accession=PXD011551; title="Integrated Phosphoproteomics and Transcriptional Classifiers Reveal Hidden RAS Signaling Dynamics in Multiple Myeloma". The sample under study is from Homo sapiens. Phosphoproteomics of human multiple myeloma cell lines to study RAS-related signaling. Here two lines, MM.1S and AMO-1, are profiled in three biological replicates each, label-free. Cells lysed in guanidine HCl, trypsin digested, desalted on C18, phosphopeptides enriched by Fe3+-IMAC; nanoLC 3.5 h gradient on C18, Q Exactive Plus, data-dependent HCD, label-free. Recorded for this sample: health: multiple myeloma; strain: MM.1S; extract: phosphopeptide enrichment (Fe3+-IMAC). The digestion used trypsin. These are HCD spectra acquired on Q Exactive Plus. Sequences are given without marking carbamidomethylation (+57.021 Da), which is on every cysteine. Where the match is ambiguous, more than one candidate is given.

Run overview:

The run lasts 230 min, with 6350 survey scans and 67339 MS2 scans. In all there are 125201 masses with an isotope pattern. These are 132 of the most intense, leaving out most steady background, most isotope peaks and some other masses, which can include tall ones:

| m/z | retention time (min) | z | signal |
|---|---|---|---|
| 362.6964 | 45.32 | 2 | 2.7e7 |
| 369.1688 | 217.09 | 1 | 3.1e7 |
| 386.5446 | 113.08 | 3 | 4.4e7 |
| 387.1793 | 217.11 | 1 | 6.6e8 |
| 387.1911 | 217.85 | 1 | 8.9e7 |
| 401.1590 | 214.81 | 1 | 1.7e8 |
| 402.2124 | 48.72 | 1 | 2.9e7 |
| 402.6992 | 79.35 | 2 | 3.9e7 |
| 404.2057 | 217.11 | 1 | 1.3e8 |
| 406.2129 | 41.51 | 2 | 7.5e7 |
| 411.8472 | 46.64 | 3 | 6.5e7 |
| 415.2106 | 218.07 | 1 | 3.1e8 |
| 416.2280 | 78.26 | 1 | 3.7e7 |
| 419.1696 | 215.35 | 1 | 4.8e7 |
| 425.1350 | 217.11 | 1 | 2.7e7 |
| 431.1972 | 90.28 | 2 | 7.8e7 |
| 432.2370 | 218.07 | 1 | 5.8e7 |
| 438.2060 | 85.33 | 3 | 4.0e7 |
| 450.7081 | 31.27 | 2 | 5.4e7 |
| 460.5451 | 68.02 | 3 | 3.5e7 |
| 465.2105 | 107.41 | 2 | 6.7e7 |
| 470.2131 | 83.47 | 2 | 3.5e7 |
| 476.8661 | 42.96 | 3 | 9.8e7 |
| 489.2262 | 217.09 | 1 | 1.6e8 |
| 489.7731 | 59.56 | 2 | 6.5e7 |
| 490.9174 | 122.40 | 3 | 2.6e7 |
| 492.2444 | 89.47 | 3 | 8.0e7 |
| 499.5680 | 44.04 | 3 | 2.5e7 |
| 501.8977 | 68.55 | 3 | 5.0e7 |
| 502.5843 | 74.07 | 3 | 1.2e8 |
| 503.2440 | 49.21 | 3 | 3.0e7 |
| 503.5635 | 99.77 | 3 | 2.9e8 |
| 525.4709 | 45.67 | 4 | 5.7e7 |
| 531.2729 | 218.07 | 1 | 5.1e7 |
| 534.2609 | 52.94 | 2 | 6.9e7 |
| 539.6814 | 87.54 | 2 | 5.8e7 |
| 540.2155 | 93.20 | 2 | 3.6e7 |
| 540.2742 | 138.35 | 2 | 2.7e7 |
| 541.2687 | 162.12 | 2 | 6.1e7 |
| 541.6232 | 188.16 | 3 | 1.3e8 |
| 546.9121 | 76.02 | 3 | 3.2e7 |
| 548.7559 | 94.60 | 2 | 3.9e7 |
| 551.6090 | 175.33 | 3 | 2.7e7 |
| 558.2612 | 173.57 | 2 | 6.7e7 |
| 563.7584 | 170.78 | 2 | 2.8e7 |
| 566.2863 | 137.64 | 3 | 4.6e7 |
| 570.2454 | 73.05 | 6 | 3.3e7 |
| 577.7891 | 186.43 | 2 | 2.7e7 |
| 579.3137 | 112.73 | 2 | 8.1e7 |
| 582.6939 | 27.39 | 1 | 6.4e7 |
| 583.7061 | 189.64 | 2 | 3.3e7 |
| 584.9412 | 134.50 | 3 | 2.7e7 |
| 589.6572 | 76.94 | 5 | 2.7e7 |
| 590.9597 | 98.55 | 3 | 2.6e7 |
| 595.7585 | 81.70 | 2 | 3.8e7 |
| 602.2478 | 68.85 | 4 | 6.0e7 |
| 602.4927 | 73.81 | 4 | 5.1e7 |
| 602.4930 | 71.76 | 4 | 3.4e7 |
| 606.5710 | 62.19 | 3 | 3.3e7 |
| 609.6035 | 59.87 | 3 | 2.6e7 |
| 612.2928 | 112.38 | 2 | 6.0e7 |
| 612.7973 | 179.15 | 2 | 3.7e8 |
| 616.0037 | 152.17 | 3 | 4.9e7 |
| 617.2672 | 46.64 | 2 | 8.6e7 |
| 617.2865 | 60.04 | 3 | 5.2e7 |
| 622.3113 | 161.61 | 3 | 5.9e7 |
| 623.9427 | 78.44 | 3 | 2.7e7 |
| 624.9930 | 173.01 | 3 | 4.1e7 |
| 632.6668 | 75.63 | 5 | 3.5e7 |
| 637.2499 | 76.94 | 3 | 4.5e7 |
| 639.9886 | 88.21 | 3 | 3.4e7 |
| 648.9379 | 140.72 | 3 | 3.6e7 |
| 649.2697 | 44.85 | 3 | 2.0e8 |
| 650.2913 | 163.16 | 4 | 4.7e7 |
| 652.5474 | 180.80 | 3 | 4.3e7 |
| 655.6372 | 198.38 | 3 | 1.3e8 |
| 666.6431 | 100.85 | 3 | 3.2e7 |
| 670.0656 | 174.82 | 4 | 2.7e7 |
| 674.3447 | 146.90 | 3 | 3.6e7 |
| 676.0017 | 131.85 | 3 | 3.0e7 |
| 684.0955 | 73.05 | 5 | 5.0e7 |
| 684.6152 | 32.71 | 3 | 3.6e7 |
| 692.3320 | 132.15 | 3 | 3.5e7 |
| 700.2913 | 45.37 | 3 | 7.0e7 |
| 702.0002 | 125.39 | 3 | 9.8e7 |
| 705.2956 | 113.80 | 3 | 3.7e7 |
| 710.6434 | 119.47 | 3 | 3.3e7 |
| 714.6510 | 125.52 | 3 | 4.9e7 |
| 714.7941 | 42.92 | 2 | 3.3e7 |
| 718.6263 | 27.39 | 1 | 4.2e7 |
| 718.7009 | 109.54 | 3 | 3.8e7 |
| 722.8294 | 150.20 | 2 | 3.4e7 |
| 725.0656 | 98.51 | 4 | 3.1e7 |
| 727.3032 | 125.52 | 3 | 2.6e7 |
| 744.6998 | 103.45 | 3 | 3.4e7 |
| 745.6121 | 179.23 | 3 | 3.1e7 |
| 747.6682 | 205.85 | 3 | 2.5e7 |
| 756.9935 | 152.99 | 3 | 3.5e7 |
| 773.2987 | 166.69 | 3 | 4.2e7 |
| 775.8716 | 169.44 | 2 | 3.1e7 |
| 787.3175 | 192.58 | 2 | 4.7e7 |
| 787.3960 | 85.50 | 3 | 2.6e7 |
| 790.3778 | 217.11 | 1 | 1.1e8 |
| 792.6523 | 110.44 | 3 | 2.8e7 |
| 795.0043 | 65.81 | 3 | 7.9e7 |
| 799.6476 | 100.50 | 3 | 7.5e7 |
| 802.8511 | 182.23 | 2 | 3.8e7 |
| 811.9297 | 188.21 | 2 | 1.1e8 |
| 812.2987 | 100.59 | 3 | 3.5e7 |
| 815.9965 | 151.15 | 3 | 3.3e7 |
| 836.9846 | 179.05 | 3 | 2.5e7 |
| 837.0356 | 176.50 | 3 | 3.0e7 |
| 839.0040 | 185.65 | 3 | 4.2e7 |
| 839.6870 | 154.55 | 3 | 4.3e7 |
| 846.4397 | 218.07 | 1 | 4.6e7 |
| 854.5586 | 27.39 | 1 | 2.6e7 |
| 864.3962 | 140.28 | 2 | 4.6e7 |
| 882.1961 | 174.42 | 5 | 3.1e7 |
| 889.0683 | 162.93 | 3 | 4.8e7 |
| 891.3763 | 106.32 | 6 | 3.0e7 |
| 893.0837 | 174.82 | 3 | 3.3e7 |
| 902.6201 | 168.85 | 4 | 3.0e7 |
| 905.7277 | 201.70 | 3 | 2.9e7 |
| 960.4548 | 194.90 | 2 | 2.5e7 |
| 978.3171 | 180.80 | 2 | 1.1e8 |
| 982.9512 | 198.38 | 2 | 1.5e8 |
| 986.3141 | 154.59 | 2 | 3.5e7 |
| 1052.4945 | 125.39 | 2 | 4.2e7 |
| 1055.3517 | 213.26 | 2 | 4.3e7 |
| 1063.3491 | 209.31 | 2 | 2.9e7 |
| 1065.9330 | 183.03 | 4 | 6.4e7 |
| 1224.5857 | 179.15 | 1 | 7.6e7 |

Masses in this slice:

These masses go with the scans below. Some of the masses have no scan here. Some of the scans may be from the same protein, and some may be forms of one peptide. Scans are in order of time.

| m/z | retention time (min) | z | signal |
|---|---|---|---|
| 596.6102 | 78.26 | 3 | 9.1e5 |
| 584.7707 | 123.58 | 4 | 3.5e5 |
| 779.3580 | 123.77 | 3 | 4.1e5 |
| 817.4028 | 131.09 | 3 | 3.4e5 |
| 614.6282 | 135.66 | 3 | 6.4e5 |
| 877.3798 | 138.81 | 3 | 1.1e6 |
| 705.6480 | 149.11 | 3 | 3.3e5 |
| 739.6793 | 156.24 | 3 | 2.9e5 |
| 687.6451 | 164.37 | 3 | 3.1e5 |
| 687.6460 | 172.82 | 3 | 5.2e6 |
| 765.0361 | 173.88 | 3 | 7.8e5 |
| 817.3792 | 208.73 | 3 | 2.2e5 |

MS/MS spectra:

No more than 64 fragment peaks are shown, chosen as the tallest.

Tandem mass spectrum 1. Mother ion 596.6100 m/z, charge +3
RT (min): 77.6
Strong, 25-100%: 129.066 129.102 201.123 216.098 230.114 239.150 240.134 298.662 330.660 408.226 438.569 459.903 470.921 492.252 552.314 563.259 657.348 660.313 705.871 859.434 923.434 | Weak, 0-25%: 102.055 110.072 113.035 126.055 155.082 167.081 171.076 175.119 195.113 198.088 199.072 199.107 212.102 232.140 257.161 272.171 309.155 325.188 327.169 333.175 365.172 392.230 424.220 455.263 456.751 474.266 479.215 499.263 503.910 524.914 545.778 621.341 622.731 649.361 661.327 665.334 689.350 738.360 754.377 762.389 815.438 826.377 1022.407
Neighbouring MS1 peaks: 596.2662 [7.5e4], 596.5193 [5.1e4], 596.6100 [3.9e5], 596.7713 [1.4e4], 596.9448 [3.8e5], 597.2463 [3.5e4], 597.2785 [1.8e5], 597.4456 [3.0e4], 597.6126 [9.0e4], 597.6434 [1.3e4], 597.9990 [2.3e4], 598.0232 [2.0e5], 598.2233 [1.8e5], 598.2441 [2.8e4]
Peaks accounted for:
ion	m/z
y1	175.119
b2-18	198.088
b2-17	199.072
b2	216.098
y2	232.140
y6-64^2+	298.662
internal NPP	309.155
y6^2+	330.660
y7-98^2+	365.172
b8-17^2+	424.220
internal PTQK	455.263
y5-64	499.263
y14^3+	524.914
internal PPTQK	552.314
y5	563.259
y6	660.313
y13-98^2+	689.350
y9-98	923.434
Sequence: TNPPTQKPPS[+79.9663]PPM[+15.9949]SGR (high)

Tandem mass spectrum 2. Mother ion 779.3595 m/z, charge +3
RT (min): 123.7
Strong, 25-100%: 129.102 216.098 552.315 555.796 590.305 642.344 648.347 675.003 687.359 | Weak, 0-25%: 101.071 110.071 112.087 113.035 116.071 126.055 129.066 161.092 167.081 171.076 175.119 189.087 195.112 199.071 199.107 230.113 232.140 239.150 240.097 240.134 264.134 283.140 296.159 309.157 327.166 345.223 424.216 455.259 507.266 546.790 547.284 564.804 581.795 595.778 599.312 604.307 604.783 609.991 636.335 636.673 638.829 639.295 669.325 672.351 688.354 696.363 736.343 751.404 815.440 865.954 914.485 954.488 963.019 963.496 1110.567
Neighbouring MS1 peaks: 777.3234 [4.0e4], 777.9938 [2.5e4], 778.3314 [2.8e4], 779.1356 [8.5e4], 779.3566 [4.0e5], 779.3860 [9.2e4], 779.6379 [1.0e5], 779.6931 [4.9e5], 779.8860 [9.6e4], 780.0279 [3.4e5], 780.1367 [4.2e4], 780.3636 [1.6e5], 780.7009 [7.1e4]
Against scan 1, this peptide measures about 548.25 Da heavier. The peaks in common include that scan's b2, y1 and y2. Shifted by that mass, divided by the ion's charge: that scan's y6^2+ to 604.783 (y11^2+ here).
Peaks accounted for:
ion	m/z
Q immonium	101.071
R-17 immonium	112.087
y1	175.119
b2-17	199.071
b2	216.098
y2	232.140
internal PPT	296.159
internal NPP	309.157
internal PTQ	327.166
y3	345.223
b8-17^2+	424.216
internal PTQK	455.259
y10-98^2+	507.266
internal PPTQK	552.315
y11-98^2+	555.796
y11-18^2+	595.778
y11^2+	604.783
y12-98^2+	639.295
y14-98^2+	736.343
Sequence: TNPPTQKPPS[+79.9663]PPMS[+79.9663]GRGTLGR (low) / TNPPTQKPPS[+79.9663]PPMSGRGT[+79.9663]LGR (very low)
The doubt is over which residue is modified.

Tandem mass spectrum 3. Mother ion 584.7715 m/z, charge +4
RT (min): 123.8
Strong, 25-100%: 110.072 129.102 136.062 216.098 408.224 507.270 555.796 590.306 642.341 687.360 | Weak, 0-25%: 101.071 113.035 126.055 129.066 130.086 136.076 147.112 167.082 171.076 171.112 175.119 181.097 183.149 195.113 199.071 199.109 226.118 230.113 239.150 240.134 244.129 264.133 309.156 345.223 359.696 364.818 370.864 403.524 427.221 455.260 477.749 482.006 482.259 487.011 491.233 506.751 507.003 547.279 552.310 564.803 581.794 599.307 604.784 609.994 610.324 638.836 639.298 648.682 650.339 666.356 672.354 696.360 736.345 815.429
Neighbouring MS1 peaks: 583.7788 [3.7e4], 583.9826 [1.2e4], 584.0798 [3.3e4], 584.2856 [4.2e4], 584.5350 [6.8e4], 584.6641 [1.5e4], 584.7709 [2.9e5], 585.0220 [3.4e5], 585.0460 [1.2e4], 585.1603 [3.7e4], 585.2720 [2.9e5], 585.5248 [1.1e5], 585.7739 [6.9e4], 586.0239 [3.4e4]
Peaks accounted for:
ion	m/z
Q immonium	101.071
y1	175.119
b2-17	199.071
b2	216.098
internal NPP	309.156
y3	345.223
y11^3+	403.524
internal PTQK	455.260
y10-98^2+	507.270
internal PPTQK	552.310
y11-98^2+	555.796
y11^2+	604.784
y14-98^2+	736.345
Sequence: TNPPTQKPPS[+79.9663]PPMS[+79.9663]GRGTLGR (low) / TNPPT[+79.9663]QKPPSPPMS[+79.9663]GRGTLGR (very low) / TNPPTQKPPS[+79.9663]PPMSGRGT[+79.9663]LGR (very low) / TNPPT[+79.9663]QKPPSPPMSGRGT[+79.9663]LGR (very low)
The doubt is over which residue is modified.

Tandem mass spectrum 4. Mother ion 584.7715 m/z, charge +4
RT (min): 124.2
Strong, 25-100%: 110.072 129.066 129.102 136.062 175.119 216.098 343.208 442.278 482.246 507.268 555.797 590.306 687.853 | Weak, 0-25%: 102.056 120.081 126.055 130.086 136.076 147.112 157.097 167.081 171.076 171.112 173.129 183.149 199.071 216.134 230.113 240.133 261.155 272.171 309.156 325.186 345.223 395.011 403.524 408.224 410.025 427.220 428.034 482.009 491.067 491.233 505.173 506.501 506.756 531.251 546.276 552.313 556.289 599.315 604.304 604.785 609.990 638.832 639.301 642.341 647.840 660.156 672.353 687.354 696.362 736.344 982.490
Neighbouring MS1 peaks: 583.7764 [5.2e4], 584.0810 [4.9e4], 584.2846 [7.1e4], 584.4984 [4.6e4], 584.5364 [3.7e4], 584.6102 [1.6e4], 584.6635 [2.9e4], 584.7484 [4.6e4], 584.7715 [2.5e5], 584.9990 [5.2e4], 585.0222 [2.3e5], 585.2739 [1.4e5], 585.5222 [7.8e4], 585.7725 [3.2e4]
Peaks accounted for:
ion	m/z
y1	175.119
b2-17	199.071
b2	216.098
internal NPP	309.156
y3	345.223
y11^3+	403.524
y10-98^2+	507.268
y11-98^2+	555.797
y12-98^2+	599.315
y11^2+	604.785
y13-98^2+	647.840
y14-98^2+	696.362
y14-18^2+	736.344
Sequence: TNPPT[+79.9663]QKPPSPPMS[+79.9663]GRGTLGR (low) / TNPPTQKPPS[+79.9663]PPMS[+79.9663]GRGTLGR (very low) / TNPPT[+79.9663]QKPPSPPMSGRGT[+79.9663]LGR (very low) / TNPPTQKPPS[+79.9663]PPMSGRGT[+79.9663]LGR (very low)
The doubt is over which residue is modified.

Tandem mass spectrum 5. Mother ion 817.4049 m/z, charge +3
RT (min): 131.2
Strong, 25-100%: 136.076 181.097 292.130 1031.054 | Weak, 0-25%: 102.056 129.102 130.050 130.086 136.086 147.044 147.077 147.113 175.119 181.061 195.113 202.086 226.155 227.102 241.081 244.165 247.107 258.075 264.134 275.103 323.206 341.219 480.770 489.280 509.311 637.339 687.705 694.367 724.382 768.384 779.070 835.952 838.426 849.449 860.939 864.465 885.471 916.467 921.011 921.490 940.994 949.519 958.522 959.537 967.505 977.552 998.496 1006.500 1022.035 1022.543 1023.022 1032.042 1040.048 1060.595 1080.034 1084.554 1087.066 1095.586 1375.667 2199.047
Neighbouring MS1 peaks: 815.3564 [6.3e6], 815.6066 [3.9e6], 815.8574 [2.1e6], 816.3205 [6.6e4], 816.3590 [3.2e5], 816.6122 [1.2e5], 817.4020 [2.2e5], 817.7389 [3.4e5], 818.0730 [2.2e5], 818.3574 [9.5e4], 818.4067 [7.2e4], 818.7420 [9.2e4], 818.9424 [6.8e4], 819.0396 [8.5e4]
Peaks accounted for:
ion	m/z
y1-18	129.102
y1-17	130.086
Y immonium	136.076
y1	147.113
internal PP	195.113
y2-18	226.155
y2	244.165
a2	264.134
b2-17	275.103
b2	292.130
y3-18	323.206
y3	341.219
y9-17^2+	480.770
y9^2+	489.280
internal PPRTAN	637.339
y16-98^2+	835.952
y18-98^2+	921.011
y19-98^2+	949.519
y9-18	959.537
y9	977.552
b19-98^2+	1006.500
y20-98^2+	1031.054
y10-98	1060.595
y20^2+	1080.034
b13-98	1375.667
Sequence: YQYGGLNSGRPVT[+79.9663]PPRTANPPK (medium) / YQYGGLNS[+79.9663]GRPVTPPRTANPPK (very low)
The doubt is over which residue is modified.

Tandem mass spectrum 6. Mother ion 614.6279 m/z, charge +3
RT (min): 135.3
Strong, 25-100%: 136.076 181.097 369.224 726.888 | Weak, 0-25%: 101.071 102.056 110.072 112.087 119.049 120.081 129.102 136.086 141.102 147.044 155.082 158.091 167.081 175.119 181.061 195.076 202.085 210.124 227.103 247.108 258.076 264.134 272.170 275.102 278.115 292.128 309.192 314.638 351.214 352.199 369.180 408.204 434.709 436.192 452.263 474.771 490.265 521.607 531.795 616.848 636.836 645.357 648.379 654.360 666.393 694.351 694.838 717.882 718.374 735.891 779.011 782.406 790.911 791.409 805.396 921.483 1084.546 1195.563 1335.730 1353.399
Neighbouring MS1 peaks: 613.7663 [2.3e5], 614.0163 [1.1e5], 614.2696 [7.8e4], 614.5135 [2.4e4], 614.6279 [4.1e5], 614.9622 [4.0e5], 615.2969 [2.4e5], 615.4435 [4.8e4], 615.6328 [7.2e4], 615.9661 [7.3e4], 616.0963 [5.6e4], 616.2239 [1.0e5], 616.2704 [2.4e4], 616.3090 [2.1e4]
Peaks accounted for:
ion	m/z
Q immonium	101.071
R-17 immonium	112.087
Y immonium	136.076
y1-17	158.091
y1	175.119
a2	264.134
y2	272.170
b2-17	275.102
internal YGG	278.115
b2	292.128
y3-18	351.214
y3-17	352.199
y3	369.224
y4-98	452.263
y9-98^2+	474.771
y10-98^2+	531.795
y12-98^2+	616.848
y13-98^2+	645.357
y6-98	648.379
y13^2+	694.351
y14-98^2+	726.888
y15-98^2+	790.911
Sequence: YQYGGLNSGRPVT[+79.9663]PPR (low) / YQYGGLNS[+79.9663]GRPVTPPR (very low)
The doubt is over which residue is modified.

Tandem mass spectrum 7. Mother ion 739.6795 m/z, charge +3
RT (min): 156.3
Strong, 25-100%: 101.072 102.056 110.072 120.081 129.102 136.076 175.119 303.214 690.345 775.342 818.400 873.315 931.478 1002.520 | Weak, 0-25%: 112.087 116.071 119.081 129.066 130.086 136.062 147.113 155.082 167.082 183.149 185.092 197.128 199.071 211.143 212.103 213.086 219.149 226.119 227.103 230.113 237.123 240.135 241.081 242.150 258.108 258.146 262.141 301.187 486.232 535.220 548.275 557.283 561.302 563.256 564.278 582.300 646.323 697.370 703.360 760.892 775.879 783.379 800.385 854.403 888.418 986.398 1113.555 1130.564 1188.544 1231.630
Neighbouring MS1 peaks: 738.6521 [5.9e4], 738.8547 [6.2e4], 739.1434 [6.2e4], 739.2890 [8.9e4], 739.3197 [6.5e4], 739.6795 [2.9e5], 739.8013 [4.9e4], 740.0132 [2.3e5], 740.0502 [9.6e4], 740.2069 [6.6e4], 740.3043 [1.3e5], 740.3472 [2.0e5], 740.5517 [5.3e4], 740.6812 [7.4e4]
Peaks accounted for:
ion	m/z
Q immonium	101.072
E immonium	102.056
R-17 immonium	112.087
Y immonium	136.076
y1	175.119
internal PD-28	185.092
internal TQ-18	212.103
internal PD	213.086
internal TQ	230.113
internal EK-18	240.135
internal IQ	242.150
internal QE	258.108
internal EK	258.146
y2	303.214
b9-18^2+	535.220
y9-17^2+	557.283
y4	561.302
b5-98	563.256
y5	690.345
b7-98	775.342
y6-18	800.385
y6	818.400
b7	873.315
b8-98	888.418
y7	931.478
b8	986.398
y8	1002.520
y9-17	1113.555
y10	1231.630
Sequence: RSYSS[+79.9663]PDITQAIQEEEKR (low) / RSYS[+79.9663]SPDITQAIQEEEKR (very low) / RS[+79.9663]YSSPDITQAIQEEEKR (very low)
The doubt is over which residue is modified.

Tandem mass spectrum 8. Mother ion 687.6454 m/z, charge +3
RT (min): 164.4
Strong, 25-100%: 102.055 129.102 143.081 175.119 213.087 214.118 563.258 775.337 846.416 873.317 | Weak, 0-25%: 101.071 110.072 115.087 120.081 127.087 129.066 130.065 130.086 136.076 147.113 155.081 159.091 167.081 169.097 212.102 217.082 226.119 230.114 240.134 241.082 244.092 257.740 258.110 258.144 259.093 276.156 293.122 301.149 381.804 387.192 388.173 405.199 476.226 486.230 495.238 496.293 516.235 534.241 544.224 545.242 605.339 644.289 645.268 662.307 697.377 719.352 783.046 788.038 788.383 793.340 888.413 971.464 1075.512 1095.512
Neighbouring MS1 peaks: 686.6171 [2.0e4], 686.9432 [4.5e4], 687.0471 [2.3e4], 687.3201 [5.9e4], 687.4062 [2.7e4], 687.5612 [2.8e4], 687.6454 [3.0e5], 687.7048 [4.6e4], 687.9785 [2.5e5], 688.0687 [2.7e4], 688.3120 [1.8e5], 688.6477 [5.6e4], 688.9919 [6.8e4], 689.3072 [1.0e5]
Peaks accounted for:
ion	m/z
Q immonium	101.071
E immonium	102.055
y1-18	129.102
y1-17	130.086
Y immonium	136.076
y1	147.113
internal TQ-18	212.102
internal PD	213.087
internal TQ	230.114
internal EE-18	241.082
internal QE	258.110
y2-18	258.144
internal EE	259.093
y2	276.156
internal TQA	301.149
y3-18	387.192
y3-17	388.173
y3	405.199
b4-18	476.226
b9-98^2+	495.238
y4-18	516.235
y4	534.241
b9^2+	544.224
b5-98	563.258
y5-18	644.289
y5-17	645.268
y5	662.307
b7-98	775.337
y7	846.416
b7	873.317
b8-98	888.413
y9	1075.512
Sequence: RSYSS[+79.9663]PDITQAIQEEEK (low) / RSYS[+79.9663]SPDITQAIQEEEK (very low) / RS[+79.9663]YSSPDITQAIQEEEK (very low)
The doubt is over which residue is modified.

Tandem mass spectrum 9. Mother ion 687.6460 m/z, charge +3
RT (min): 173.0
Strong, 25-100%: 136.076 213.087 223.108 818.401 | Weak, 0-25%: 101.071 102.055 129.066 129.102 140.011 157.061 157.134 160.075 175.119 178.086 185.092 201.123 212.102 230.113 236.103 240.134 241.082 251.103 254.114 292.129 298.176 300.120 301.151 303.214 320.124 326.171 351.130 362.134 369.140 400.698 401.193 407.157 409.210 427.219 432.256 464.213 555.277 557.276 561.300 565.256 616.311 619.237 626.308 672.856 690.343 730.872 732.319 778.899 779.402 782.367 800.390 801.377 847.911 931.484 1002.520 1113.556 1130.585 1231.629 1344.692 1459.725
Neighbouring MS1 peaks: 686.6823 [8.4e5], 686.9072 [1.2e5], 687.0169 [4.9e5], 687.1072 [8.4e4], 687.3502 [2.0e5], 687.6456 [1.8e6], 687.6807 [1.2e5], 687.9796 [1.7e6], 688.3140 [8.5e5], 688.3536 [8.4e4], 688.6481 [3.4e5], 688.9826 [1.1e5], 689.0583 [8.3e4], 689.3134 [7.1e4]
Peaks accounted for:
ion	m/z
Q immonium	101.071
E immonium	102.055
Y immonium	136.076
y1	175.119
internal SP	185.092
internal TQ-18	212.102
internal PD	213.087
a2	223.108
internal TQ	230.113
b2	251.103
internal SPD	300.120
internal TQA	301.151
y2	303.214
b3-98	320.124
internal PDI	326.171
y6-18^2+	400.698
y6-17^2+	401.193
b4-98	407.157
internal PDIT	427.219
y3	432.256
internal PDITQ	555.277
y9-17^2+	557.276
y4	561.300
y10^2+	616.311
b6-98	619.237
y11^2+	672.856
y5	690.343
b7-98	732.319
y13^2+	778.899
y13^2+ M+1	779.402
y6-18	800.390
y6-17	801.377
y6	818.401
y7	931.484
y8	1002.520
y9-17	1113.556
y9	1130.585
y10	1231.629
Sequence: SYS[+79.9663]SPDITQAIQEEEKR (low) / SYSS[+79.9663]PDITQAIQEEEKR (low)
The doubt is over which residue is modified.

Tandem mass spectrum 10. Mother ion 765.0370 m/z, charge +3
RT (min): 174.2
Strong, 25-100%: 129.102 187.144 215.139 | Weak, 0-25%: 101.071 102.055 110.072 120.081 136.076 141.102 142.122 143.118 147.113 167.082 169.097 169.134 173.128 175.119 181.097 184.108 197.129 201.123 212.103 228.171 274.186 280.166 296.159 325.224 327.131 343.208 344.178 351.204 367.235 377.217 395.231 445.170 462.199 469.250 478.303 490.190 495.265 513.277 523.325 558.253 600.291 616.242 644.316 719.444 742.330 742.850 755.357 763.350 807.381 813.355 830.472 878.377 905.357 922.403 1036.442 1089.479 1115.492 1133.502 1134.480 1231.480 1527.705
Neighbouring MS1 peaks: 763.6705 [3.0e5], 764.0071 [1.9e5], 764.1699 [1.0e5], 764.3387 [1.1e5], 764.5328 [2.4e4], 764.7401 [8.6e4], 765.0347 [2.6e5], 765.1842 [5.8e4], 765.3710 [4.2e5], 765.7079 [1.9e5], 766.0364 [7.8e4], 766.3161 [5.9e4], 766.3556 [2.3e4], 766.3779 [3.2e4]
Peaks accounted for:
ion	m/z
E immonium	102.055
Y immonium	136.076
internal PA-28	141.102
internal PA	169.097
internal TV-28	173.128
y1	175.119
internal PN-28	184.108
a2	187.144
b2-18	197.129
internal TV	201.123
internal PN	212.103
b2	215.139
internal VK	228.171
internal PPT	296.159
internal PVK	325.224
internal PND	327.131
y3	343.208
b3	344.178
internal PPTV	395.231
internal PNDY	490.190
y5-98	513.277
y10^2+	616.242
y6-98	644.316
y7-98	807.381
y14^2+	813.355
y7	905.357
y8-98	922.403
y9-98	1036.442
y10-98	1133.502
y10	1231.480
Sequence: TLEPVKPPTVPNDYMTS[+79.9663]PAR (fairly high) / TLEPVKPPTVPNDYMT[+79.9663]SPAR (very low)
The doubt is over which residue is modified.

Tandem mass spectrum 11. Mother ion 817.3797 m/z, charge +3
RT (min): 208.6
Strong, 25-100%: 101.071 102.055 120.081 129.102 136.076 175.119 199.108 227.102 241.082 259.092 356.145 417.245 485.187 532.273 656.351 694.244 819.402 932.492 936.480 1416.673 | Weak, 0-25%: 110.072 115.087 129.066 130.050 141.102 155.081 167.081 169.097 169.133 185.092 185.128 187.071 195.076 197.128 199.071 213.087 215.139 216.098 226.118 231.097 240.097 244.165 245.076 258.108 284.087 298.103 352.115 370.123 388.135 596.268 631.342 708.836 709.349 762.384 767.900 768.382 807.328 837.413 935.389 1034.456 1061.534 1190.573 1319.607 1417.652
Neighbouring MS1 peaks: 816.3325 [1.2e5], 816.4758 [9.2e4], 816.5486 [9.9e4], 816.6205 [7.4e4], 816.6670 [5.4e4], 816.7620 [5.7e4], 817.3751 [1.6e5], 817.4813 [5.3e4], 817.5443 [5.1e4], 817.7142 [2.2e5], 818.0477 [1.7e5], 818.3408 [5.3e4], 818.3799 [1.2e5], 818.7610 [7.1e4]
Peaks accounted for:
ion	m/z
Q immonium	101.071
E immonium	102.055
y1	175.119
internal PEE	356.145
internal EEE-18	370.123
internal EEE	388.135
y3	417.245
internal PEEE	485.187
y4	532.273
b6-98	596.268
y5	631.342
b6	694.244
y12^2+	708.836
b7-98	709.349
y6	762.384
b7	807.328
y7	819.402
b8-98	837.413
y8	932.492
b8	935.389
b9-98	936.480
b9	1034.456
y9	1061.534
y10	1190.573
y11	1319.607
y12	1416.673
Sequence: LPSS[+79.9663]DNLQVPEEELGMVDLER (low) / LPS[+79.9663]SDNLQVPEEELGMVDLER (low)
The doubt is over which residue is modified.

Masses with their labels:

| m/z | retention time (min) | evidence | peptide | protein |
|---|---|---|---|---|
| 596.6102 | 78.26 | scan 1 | TNPPTQKPPS[+79.9663]PPM[+15.9949]SGR | ABI1 |
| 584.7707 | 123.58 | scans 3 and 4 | TNPPT[+79.9663]QKPPSPPMS[+79.9663]GRGTLGR (site uncertain) | ABI1 |
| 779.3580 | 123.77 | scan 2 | TNPPTQKPPS[+79.9663]PPMS[+79.9663]GRGTLGR (site uncertain) | ABI1 |
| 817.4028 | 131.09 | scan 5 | YQYGGLNSGRPVT[+79.9663]PPRTANPPK (site uncertain) | PPP1CB |
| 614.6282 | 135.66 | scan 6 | YQYGGLNSGRPVT[+79.9663]PPR (site uncertain) | PPP1CB |
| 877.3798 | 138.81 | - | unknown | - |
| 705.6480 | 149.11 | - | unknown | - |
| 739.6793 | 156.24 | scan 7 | RSYSS[+79.9663]PDITQAIQEEEKR (site uncertain) | USP8 |
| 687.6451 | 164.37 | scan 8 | RSYSS[+79.9663]PDITQAIQEEEK (site uncertain) | USP8 |
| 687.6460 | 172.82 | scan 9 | SYS[+79.9663]SPDITQAIQEEEKR (site uncertain) | USP8 |
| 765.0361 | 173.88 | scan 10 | TLEPVKPPTVPNDYMTS[+79.9663]PAR (site uncertain) | ABI1 |
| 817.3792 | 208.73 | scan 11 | LPSS[+79.9663]DNLQVPEEELGMVDLER (site uncertain) | CHRM3 |

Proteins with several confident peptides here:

- Scans 1, 2, 3, 4 and 10: 3 peptides of Abl interactor 1 (ABI1, Q8IZP0). These scans cover residues 174-194 and 200-219 of its 508 residues.
- Scans 5 and 6: 2 peptides of Serine/threonine-protein phosphatase PP1-beta catalytic subunit (PPP1CB, P62140). These scans cover residues 304-325 of its 327 residues.
- Scans 7, 8 and 9: 3 peptides of Ubiquitin carboxyl-terminal hydrolase 8 (USP8, P40818). These scans cover residues 715-732 of its 1118 residues.